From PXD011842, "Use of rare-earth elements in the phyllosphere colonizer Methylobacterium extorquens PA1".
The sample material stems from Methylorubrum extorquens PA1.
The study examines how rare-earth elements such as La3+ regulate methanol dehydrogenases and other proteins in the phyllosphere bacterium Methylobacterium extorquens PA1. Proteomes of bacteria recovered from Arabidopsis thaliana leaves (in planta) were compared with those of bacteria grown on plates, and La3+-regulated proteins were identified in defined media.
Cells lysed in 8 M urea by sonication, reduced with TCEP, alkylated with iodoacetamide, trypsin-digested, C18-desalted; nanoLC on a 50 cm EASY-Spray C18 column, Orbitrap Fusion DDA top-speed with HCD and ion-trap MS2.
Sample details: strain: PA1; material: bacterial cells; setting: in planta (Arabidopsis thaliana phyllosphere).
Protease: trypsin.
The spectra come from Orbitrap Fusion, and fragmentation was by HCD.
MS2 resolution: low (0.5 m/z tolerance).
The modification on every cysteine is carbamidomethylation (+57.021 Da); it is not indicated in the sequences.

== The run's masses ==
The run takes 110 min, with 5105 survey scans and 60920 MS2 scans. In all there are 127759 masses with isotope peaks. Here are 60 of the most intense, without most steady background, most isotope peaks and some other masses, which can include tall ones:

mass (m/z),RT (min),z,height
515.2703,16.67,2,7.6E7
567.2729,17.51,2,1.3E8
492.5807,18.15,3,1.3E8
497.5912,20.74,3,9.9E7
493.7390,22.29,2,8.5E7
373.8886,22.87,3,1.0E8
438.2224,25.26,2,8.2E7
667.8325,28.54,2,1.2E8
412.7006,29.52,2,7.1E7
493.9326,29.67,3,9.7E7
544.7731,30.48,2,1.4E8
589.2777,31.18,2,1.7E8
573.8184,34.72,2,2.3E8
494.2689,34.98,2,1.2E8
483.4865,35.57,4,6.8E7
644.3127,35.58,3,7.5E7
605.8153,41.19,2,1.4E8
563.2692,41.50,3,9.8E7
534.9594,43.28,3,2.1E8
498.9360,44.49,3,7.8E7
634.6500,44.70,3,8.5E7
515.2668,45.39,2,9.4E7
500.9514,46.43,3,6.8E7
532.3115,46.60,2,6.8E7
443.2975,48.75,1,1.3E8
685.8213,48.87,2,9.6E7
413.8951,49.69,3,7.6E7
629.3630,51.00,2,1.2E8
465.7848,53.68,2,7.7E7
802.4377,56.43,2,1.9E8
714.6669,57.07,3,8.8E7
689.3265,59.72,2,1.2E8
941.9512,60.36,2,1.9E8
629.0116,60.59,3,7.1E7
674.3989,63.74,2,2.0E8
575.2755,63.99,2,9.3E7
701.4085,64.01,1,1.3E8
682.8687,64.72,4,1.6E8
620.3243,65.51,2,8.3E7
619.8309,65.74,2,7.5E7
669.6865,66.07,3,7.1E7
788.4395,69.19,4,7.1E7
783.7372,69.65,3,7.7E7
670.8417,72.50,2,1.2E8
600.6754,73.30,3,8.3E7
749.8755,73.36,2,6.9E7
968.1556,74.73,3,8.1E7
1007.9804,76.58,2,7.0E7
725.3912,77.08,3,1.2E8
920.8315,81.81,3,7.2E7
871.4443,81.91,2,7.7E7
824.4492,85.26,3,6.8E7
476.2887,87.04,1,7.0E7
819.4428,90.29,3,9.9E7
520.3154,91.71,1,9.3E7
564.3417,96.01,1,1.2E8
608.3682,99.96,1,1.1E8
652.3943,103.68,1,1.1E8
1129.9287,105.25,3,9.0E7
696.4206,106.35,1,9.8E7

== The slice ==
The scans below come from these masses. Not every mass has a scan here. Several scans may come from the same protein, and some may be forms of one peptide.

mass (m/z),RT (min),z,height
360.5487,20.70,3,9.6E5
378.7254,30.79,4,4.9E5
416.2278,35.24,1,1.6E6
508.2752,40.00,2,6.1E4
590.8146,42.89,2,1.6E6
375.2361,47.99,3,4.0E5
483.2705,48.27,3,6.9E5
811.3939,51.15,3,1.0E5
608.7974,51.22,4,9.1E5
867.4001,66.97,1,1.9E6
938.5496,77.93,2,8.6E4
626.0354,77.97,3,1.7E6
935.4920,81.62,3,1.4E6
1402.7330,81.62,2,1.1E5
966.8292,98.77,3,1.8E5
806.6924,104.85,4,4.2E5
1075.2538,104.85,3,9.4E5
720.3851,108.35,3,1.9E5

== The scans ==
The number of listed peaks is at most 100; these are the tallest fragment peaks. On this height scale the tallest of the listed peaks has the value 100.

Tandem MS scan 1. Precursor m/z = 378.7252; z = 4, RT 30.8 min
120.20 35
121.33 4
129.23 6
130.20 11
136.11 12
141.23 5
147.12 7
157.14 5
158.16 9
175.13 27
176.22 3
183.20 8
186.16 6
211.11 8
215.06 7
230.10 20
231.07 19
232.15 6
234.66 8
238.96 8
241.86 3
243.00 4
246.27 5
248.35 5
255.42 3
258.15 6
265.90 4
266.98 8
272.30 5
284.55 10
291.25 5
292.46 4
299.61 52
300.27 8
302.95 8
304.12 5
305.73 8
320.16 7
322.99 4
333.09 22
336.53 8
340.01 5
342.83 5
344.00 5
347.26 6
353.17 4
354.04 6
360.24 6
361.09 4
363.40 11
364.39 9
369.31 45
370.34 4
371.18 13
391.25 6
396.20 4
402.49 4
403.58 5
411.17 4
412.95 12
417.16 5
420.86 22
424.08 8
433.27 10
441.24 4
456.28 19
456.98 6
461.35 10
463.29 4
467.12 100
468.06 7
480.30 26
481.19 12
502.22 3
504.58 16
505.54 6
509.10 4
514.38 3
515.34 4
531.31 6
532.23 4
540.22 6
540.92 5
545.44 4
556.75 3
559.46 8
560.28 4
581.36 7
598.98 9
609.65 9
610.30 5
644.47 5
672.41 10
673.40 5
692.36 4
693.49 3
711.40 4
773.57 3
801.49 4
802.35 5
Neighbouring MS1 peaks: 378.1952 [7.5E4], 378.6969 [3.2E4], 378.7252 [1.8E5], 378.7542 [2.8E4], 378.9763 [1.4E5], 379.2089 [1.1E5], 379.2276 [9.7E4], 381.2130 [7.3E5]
Candidate: LYRAPALEARPVR
Probability correct: 0.99
Ion assignments: y(12)+++ at 467.12 | y(5)++ at 299.61 | y(1) at 175.13 | y(7)++ at 420.86 | y(8)++ at 456.28 | y(3) at 371.18 | imm(Y) at 136.11 | b(3) at 433.27 | b(6) at 672.41 | b(6) 13C at 673.40

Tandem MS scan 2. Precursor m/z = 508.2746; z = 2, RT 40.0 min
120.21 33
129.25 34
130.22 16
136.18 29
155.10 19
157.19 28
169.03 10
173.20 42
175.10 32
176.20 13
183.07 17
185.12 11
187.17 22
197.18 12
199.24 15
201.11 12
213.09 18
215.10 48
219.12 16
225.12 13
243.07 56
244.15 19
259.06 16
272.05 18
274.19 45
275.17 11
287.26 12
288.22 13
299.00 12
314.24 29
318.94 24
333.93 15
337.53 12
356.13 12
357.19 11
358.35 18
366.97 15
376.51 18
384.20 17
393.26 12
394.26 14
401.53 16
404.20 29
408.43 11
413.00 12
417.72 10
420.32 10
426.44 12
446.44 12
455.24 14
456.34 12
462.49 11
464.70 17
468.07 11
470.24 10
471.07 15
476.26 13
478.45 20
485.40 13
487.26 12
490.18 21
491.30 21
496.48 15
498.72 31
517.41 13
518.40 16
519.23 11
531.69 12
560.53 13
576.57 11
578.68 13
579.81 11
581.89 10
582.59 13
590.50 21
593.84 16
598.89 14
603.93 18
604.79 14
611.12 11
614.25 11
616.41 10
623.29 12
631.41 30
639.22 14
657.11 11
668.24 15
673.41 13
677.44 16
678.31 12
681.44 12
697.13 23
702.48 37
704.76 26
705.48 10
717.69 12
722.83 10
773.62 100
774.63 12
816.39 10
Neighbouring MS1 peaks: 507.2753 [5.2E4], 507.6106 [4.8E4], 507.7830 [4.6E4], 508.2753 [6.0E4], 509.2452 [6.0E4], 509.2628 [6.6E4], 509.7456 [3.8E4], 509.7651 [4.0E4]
Candidate: LEAAIEDVR
Probability correct: 0.99
Ion assignments: y(7) at 773.62 | b(2) at 243.07 | a(2) at 215.10 | y(2) at 274.19 | y(6) at 702.48 | y(1) at 175.10 | y(5) at 631.41 | b(3) at 314.24 | y(4) at 518.40 | b(2)-H2O at 225.12 | y(7) 13C at 774.63

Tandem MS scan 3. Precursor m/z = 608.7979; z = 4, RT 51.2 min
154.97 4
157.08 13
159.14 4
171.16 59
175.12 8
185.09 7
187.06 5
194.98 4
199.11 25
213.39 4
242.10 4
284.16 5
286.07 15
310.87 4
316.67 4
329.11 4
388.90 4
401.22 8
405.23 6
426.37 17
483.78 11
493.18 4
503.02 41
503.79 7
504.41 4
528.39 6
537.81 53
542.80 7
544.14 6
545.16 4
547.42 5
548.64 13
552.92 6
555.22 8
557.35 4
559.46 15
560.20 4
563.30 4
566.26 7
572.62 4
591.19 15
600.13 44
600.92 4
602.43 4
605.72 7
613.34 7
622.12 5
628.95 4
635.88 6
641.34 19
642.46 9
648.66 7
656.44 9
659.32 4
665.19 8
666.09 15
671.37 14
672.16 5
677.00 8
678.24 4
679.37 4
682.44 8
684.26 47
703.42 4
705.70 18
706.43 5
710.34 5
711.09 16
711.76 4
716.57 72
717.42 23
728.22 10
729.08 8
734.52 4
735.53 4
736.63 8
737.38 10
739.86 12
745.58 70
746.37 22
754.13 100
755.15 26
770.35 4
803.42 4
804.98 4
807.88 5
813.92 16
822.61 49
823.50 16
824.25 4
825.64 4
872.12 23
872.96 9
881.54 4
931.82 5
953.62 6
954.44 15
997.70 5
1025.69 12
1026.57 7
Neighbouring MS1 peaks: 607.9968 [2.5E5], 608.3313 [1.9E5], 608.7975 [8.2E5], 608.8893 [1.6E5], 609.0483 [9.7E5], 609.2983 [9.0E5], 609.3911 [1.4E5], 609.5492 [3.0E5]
Candidate: VVSPGSYVHPGASVEDMYRPER
Probability correct: 0.99
Ion assignments: y(13)++ at 754.13 | y(19)+++ at 716.57 | y(20)+++ at 745.58 | a(2) at 171.16 | y(14)++ at 822.61 | y(18)+++ at 684.26 | y(13)+++ at 503.02 | b(2) at 199.11 | y(15)++ at 872.12 | y(10)++ at 641.34 | y(12)++ at 705.70 | y(6)++ at 426.37 | b(3) or y(2)-H2O at 286.07 | y(1)-H2O at 157.08 | y(14)+++ or y(8)++ at 548.64 | y(18)++ at 1025.69 | y(7)++ at 483.78 | y(17)+++ at 665.19 | y(3) at 401.22 | y(1) at 175.12 | y(11)++ at 677.00 | y(16)++ at 953.62 | y(4) at 557.35

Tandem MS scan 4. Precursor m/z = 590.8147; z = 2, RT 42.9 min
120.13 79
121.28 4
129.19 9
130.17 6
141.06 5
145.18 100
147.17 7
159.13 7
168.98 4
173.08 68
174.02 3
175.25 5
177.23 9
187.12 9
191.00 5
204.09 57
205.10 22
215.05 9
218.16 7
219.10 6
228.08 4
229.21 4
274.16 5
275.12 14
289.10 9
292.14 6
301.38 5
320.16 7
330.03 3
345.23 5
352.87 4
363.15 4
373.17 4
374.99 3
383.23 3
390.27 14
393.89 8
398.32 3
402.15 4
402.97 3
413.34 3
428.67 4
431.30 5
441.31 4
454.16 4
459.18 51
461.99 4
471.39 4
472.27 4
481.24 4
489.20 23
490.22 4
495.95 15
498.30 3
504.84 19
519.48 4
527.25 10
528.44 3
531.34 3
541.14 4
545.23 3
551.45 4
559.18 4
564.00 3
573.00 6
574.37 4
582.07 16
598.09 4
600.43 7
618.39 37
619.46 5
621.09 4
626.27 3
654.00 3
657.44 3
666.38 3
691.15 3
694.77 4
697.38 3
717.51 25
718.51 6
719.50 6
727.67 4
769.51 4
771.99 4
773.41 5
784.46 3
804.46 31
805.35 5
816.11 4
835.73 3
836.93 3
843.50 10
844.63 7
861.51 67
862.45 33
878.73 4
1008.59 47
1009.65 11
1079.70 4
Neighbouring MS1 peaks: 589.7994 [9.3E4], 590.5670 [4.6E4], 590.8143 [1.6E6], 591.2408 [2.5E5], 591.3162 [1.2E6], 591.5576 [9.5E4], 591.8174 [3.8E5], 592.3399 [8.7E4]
Candidate: TAFGSVEVTAAK
Probability correct: 0.99
Ion assignments: a(2) at 145.18 | imm(F) at 120.13 | b(2) at 173.08 | y(9) at 861.51 | y(10) at 1008.59 | y(6) at 618.39 | y(9) 13C at 862.45 | y(8) at 804.46 | y(7) at 717.51 | y(5) at 489.20 | y(10)++ at 504.84 | p-H2O++ at 582.07 | y(10)-H2O++ at 495.95 | y(4) at 390.27 | y(10) 13C at 1009.65 | y(9)-H2O at 843.50 | y(3) at 289.10 | y(1)-H2O at 129.19 | y(2) at 218.16 | y(9)-H2O 13C at 844.63 | y(1) at 147.17 | b(3) at 320.16 | y(6)-H2O at 600.43 | y(7) 13C at 718.51 | a(3) at 292.14 | y(6) 13C at 619.46 | b(8)-H2O at 773.41 | y(8) 13C at 805.35 | y(11) at 1079.70 | y(5) 13C at 490.22 | b(6)-H2O at 545.23

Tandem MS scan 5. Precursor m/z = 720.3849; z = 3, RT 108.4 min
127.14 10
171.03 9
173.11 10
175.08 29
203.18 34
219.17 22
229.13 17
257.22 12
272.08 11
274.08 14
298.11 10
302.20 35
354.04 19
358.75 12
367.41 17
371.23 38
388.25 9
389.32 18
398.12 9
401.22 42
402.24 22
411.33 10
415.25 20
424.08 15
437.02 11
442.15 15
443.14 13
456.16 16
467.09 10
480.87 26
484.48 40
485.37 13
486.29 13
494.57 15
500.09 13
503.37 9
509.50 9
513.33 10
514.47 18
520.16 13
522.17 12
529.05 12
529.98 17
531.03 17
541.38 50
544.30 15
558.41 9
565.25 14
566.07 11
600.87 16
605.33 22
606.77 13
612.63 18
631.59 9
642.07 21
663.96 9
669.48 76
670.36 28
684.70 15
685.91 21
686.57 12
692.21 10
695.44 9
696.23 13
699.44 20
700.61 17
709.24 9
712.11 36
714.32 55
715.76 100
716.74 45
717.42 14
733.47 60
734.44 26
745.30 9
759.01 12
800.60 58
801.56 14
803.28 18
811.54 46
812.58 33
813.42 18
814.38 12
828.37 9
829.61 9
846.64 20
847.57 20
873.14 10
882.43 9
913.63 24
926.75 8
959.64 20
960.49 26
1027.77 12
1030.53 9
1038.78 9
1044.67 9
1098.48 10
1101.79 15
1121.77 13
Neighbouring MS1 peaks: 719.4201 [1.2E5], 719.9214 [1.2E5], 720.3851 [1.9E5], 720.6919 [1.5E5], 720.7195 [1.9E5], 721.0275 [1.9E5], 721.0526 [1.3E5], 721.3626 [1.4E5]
Candidate: AMVLSADAAEVAALIQSELTR
Probability correct: 0.99
Ion assignments: y(6) at 733.47 | b(3) at 302.20 | b(2) at 203.18 | y(1) or a(2) at 175.08 | y(6) 13C at 734.44 | y(5) at 605.33 | b(4) at 415.25 | y(8) at 959.64 | y(7) at 846.64 | y(3) at 389.32 | b(11)++ at 529.98 | y(11)++ or b(13)++ at 600.87 | y(17)++ at 873.14 | y(16)++ at 829.61 | y(20)++ at 1044.67 | y(9) at 1030.53

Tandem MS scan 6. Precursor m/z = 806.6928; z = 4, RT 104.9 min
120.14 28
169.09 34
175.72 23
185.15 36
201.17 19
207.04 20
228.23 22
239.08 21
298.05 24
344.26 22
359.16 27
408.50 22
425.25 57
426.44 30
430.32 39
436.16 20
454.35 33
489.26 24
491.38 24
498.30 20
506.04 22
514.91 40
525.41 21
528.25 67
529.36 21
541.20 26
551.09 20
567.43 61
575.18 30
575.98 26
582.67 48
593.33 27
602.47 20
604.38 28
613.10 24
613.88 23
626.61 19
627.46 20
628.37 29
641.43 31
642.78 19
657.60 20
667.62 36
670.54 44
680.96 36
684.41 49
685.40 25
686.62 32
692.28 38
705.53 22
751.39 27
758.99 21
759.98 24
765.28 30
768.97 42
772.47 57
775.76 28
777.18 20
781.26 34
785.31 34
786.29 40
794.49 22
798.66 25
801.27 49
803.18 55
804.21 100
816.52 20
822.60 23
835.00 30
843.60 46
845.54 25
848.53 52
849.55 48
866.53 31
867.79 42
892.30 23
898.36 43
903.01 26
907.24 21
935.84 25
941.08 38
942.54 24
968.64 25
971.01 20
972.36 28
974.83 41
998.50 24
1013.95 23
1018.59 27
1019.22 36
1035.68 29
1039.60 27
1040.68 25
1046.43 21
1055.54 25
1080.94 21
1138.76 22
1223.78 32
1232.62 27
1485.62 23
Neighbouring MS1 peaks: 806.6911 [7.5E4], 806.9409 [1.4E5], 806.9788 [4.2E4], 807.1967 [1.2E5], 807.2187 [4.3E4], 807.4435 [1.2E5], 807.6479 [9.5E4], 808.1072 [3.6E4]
Candidate: LRDGAALLALSAEAGFSQATLQPVAAVLGQER
Probability correct: 0.90
Ion assignments: y(7) at 772.47 | y(8) at 843.60 | b(13)++ at 641.43 | imm(F) at 120.14 | y(19)++ or b(20)++ at 972.36 | y(10) at 1039.60 | y(9) at 942.54 | y(4) at 489.26 | b(17)++ at 822.60 | b(15)++ at 705.53 | y(5) at 602.47

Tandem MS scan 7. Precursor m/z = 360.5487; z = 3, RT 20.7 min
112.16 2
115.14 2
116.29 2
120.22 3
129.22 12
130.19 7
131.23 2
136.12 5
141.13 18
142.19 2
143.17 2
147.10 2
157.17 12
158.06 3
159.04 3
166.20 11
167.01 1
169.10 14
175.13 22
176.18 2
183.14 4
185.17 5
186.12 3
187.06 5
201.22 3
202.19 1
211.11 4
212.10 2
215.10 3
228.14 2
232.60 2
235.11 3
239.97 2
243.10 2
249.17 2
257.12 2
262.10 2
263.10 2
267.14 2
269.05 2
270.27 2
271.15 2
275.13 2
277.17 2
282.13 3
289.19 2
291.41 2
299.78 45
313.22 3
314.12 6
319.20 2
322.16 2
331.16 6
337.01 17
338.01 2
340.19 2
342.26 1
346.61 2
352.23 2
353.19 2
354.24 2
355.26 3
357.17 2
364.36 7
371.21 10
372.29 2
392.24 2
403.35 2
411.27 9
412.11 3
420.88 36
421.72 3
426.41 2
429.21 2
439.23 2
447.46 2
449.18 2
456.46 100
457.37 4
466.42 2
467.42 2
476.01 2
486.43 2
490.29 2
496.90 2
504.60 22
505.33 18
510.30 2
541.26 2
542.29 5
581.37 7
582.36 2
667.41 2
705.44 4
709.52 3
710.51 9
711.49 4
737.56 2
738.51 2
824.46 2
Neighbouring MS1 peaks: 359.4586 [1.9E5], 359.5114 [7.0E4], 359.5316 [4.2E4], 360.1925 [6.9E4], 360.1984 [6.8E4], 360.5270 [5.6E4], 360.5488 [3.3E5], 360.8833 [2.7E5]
Relative to scan 1, this peptide measures about 432.25 Da lighter. The peaks in common include scan 1's y(1), y(3), y(5)++, y(7)++ and y(8)++.
Candidate: APALEARPVR
Probability correct: 0.99
Ion assignments: y(8)++ at 456.46 | y(5)++ at 299.78 | y(7)++ at 420.88 | y(1) at 175.13 | y(9)++ at 504.60 | a(2) at 141.13 | y(9)+++ at 337.01 | b(2) at 169.10 | y(1)-H2O at 157.17 | y(3) at 371.21 | y(6)++ at 364.36 | y(3) 13C at 372.29

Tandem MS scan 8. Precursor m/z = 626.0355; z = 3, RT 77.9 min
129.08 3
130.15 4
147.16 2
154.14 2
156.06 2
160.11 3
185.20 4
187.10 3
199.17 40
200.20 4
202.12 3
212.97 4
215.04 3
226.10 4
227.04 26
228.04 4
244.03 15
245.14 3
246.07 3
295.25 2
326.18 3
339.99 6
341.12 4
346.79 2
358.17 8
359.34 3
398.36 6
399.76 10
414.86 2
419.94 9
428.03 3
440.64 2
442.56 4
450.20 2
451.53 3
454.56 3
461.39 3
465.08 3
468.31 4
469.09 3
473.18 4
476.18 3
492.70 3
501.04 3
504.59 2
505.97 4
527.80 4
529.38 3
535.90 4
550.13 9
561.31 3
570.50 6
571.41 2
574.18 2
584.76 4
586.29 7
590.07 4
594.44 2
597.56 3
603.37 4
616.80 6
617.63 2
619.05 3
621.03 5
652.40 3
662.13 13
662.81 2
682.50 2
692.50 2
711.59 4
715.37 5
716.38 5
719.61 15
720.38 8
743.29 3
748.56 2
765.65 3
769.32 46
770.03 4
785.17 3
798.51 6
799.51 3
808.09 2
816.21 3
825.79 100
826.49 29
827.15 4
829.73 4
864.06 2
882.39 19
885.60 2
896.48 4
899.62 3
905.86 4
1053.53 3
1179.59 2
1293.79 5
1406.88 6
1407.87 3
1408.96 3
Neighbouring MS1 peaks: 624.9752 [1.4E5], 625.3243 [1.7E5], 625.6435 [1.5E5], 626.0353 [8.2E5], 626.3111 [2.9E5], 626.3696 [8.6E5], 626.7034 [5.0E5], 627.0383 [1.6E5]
Candidate: LLLVDRLPAGLEIDNPK
Probability correct: 0.99
Ion assignments: y(15)++ at 825.79 | y(14)++ at 769.32 | a(2) at 199.17 | b(2) or y(2)-NH3 at 227.04 | y(16)++ at 882.39 | y(13)++ at 719.61 | y(2) at 244.03 | y(12)++ at 662.13 | y(3) at 358.17 | y(5) at 586.29 | y(6) at 715.37 | y(4) at 473.18 | y(10) at 1053.53 | y(1) at 147.16

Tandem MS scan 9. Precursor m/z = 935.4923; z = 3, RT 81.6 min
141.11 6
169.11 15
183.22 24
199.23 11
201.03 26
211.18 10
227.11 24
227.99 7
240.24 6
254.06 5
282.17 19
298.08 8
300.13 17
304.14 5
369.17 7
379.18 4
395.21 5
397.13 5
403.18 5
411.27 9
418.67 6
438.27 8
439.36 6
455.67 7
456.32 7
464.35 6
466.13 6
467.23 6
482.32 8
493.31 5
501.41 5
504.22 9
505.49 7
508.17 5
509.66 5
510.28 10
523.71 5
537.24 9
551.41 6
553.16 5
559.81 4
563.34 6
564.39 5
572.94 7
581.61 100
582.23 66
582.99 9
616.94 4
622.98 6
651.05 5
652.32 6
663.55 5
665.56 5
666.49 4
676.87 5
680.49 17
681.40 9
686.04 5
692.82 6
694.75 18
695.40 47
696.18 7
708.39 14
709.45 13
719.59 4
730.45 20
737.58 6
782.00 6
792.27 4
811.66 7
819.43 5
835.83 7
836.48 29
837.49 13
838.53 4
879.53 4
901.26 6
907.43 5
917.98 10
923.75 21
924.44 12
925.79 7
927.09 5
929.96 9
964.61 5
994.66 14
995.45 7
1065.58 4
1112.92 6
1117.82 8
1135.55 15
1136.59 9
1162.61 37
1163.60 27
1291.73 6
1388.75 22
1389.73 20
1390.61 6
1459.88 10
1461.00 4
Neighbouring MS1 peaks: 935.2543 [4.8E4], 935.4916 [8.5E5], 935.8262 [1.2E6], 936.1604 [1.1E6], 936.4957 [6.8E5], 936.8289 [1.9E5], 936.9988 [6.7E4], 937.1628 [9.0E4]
Candidate: EAVPVAIGVQGNPIAPEPAASQGFTVER
Probability correct: 0.99
Ion assignments: y(11)++ at 581.61 | y(11) at 1162.61 | y(7) or b(9) at 836.48 | y(11) 13C at 1163.60 | b(2) at 201.03 | b(2)-H2O at 183.22 | y(13) at 1388.75 | y(13) 13C at 1389.73 | y(14)++ at 730.45 | b(3)-H2O at 282.17 | b(3) at 300.13 | b(7) at 680.49 | b(12) at 1135.55 | y(6) at 708.39 | y(9) at 994.66 | b(4)++ at 199.23 | y(14) at 1459.88 | y(4) at 504.22 | b(7) 13C at 681.40 | b(12) 13C at 1136.59 | b(8) at 737.58 | y(12) at 1291.73 | y(2) at 304.14 | b(4) at 397.13 | y(3) at 403.18 | b(10) at 964.61 | y(14) 13C at 1461.00 | b(4)-H2O at 379.18 | y(10) at 1065.58

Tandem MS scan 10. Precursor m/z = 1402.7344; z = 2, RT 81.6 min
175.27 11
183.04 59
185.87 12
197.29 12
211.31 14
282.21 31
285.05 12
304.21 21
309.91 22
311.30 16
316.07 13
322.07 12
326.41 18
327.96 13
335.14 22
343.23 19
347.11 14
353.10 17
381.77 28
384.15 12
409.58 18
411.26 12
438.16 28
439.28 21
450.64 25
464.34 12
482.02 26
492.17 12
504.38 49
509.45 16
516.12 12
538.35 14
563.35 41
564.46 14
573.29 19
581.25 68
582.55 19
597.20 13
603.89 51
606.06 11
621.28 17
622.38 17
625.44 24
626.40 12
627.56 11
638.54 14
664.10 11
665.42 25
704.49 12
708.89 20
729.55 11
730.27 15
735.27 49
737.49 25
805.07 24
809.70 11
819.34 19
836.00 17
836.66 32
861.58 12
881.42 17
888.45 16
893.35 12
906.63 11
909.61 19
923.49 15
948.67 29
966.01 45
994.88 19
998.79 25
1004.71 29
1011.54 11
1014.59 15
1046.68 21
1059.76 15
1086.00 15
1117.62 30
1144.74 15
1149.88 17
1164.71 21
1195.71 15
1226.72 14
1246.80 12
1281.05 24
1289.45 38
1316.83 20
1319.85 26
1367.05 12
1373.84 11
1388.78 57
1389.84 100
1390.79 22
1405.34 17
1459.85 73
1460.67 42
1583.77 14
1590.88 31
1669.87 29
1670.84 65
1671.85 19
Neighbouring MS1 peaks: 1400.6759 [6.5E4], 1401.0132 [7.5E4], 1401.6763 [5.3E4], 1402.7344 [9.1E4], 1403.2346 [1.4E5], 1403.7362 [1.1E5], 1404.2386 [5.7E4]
Same neutral mass as scan 9, in a different charge state and at about the same time. The peaks in common include that scan's b(8), y(2), y(4), y(13) and y(14).
Candidate: EAVPVAIGVQGNPIAPEPAASQGFTVER
Probability correct: 0.90
Ion assignments: y(14) at 1459.85 | y(13) at 1388.78 | y(4) at 504.38 | y(14) 13C at 1460.67 | b(9) or y(7) at 836.66 | b(3)-H2O at 282.21 | b(12)-H2O at 1117.62 | y(16) at 1669.87 | b(11)-NH3 at 1004.71 | b(8) at 737.49 | y(2) at 304.21 | y(8) at 923.49 | y(1) at 175.27

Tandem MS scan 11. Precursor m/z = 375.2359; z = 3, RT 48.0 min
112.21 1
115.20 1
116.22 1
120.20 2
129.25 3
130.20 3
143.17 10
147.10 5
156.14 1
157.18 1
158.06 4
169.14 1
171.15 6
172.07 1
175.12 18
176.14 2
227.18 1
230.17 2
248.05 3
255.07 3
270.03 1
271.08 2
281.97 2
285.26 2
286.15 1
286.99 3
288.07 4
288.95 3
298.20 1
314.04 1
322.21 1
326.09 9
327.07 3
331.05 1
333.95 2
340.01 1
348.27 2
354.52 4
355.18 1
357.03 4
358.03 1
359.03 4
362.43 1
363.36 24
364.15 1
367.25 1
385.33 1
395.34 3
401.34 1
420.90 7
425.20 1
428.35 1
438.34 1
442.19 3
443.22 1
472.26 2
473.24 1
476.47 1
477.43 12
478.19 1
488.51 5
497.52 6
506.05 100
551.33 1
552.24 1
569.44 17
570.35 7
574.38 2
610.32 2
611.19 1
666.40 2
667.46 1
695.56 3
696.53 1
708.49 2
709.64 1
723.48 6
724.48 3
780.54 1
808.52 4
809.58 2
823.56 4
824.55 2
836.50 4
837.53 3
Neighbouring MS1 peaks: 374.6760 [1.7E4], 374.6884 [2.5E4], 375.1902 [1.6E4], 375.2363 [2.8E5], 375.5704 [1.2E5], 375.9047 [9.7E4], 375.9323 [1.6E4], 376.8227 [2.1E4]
Candidate: IGLDRPALLR
Probability correct: 0.99
Ion assignments: y(9)++ at 506.05 | y(6)++ at 363.36 | y(1) at 175.12 | y(5) at 569.44 | y(8)++ at 477.43 | a(2) at 143.17 | y(5) 13C at 570.35 | y(7)++ at 420.90 | b(7) at 723.48 | b(2) at 171.15 | b(8) at 836.50 | y(1)-NH3 at 158.06 | b(7) 13C at 724.48

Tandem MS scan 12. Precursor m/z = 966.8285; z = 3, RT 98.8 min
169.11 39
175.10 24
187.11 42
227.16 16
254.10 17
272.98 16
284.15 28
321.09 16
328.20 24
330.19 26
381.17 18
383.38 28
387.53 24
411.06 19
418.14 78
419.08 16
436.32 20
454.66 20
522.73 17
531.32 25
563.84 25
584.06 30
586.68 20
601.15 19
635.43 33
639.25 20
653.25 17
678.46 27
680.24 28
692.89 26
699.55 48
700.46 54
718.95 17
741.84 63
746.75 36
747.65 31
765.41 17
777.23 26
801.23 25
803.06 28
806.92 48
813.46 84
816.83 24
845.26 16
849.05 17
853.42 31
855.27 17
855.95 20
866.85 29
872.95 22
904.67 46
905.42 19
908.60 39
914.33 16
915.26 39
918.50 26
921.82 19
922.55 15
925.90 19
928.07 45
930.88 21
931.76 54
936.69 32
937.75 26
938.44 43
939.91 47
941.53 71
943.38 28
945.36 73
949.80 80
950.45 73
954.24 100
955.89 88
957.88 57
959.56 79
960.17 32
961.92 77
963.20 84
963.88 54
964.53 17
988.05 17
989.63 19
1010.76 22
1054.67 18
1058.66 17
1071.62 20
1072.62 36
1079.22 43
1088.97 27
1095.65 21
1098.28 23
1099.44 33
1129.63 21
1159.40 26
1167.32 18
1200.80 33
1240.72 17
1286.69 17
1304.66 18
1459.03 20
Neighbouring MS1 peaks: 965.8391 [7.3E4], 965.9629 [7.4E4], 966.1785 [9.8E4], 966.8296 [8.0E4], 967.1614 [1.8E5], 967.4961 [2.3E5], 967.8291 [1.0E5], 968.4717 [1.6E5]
Candidate: TLDIGGDKILPYMPALEEENPALGWR
Probability correct: 0.90
Ion assignments: y(7) at 813.46 | y(3) at 418.14 | y(13)++ at 741.84 | y(6) at 699.55 | y(14)++ at 806.92 | a(2) at 187.11 | b(3) at 330.19 | y(12)++ at 692.89 | y(4) at 531.32 | y(1) at 175.10 | a(11) at 1095.65 | y(9) at 1071.62 | b(12) at 1286.69 | y(3) 13C at 419.08

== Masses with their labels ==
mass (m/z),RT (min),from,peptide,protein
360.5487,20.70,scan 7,APALEARPVR,Alpha-2-macroglobulin family protein (A0AAX3WL24)
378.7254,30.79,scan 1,LYRAPALEARPVR,Alpha-2-macroglobulin family protein (A0AAX3WL24)
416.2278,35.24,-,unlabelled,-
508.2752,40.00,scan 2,LEAAIEDVR,phosphoenolpyruvate--protein phosphotransferase (B7L248)
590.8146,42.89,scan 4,TAFGSVEVTAAK,Alpha-2-macroglobulin family protein (A0AAX3WL24)
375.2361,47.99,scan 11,IGLDRPALLR,phosphoenolpyruvate--protein phosphotransferase (B7L248)
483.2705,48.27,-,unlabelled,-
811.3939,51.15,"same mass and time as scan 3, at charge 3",VVSPGSYVHPGASVEDMYRPER,Alpha-2-macroglobulin family protein (A0AAX3WL24)
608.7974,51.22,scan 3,VVSPGSYVHPGASVEDMYRPER,Alpha-2-macroglobulin family protein (A0AAX3WL24)
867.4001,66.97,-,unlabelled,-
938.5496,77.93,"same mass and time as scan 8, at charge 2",LLLVDRLPAGLEIDNPK,Alpha-2-macroglobulin family protein (A0AAX3WL24)
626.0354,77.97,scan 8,LLLVDRLPAGLEIDNPK,Alpha-2-macroglobulin family protein (A0AAX3WL24)
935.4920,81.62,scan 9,EAVPVAIGVQGNPIAPEPAASQGFTVER,Alpha-2-macroglobulin family protein (A0AAX3WL24)
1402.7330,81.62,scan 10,EAVPVAIGVQGNPIAPEPAASQGFTVER,Alpha-2-macroglobulin family protein (A0AAX3WL24)
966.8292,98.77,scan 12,TLDIGGDKILPYMPALEEENPALGWR,phosphoenolpyruvate--protein phosphotransferase (B7L248)
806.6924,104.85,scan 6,LRDGAALLALSAEAGFSQATLQPVAAVLGQER,Alpha-2-macroglobulin family protein (A0AAX3WL24)
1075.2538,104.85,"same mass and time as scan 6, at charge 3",LRDGAALLALSAEAGFSQATLQPVAAVLGQER,Alpha-2-macroglobulin family protein (A0AAX3WL24)
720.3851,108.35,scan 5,AMVLSADAAEVAALIQSELTR,phosphoenolpyruvate--protein phosphotransferase (B7L248)

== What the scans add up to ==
- Scans 1, 3, 4, 6, 7, 8, 9 and 10: 7 peptides of Alpha-2-macroglobulin family protein (KEC54_08140, A0AAX3WL24, Methylorubrum extorquens). These scans cover residues 1506-1537, 1581-1593, 1600-1627, 1665-1681, 1732-1753 and 1757-1768 of its 1768 residues.
- Scans 2, 5, 11 and 12: 4 peptides of phosphoenolpyruvate--protein phosphotransferase (Mchl_0920, B7L248, Methylorubrum extorquens). These scans cover residues 220-228, 509-534, 538-547 and 711-731 of its 753 residues.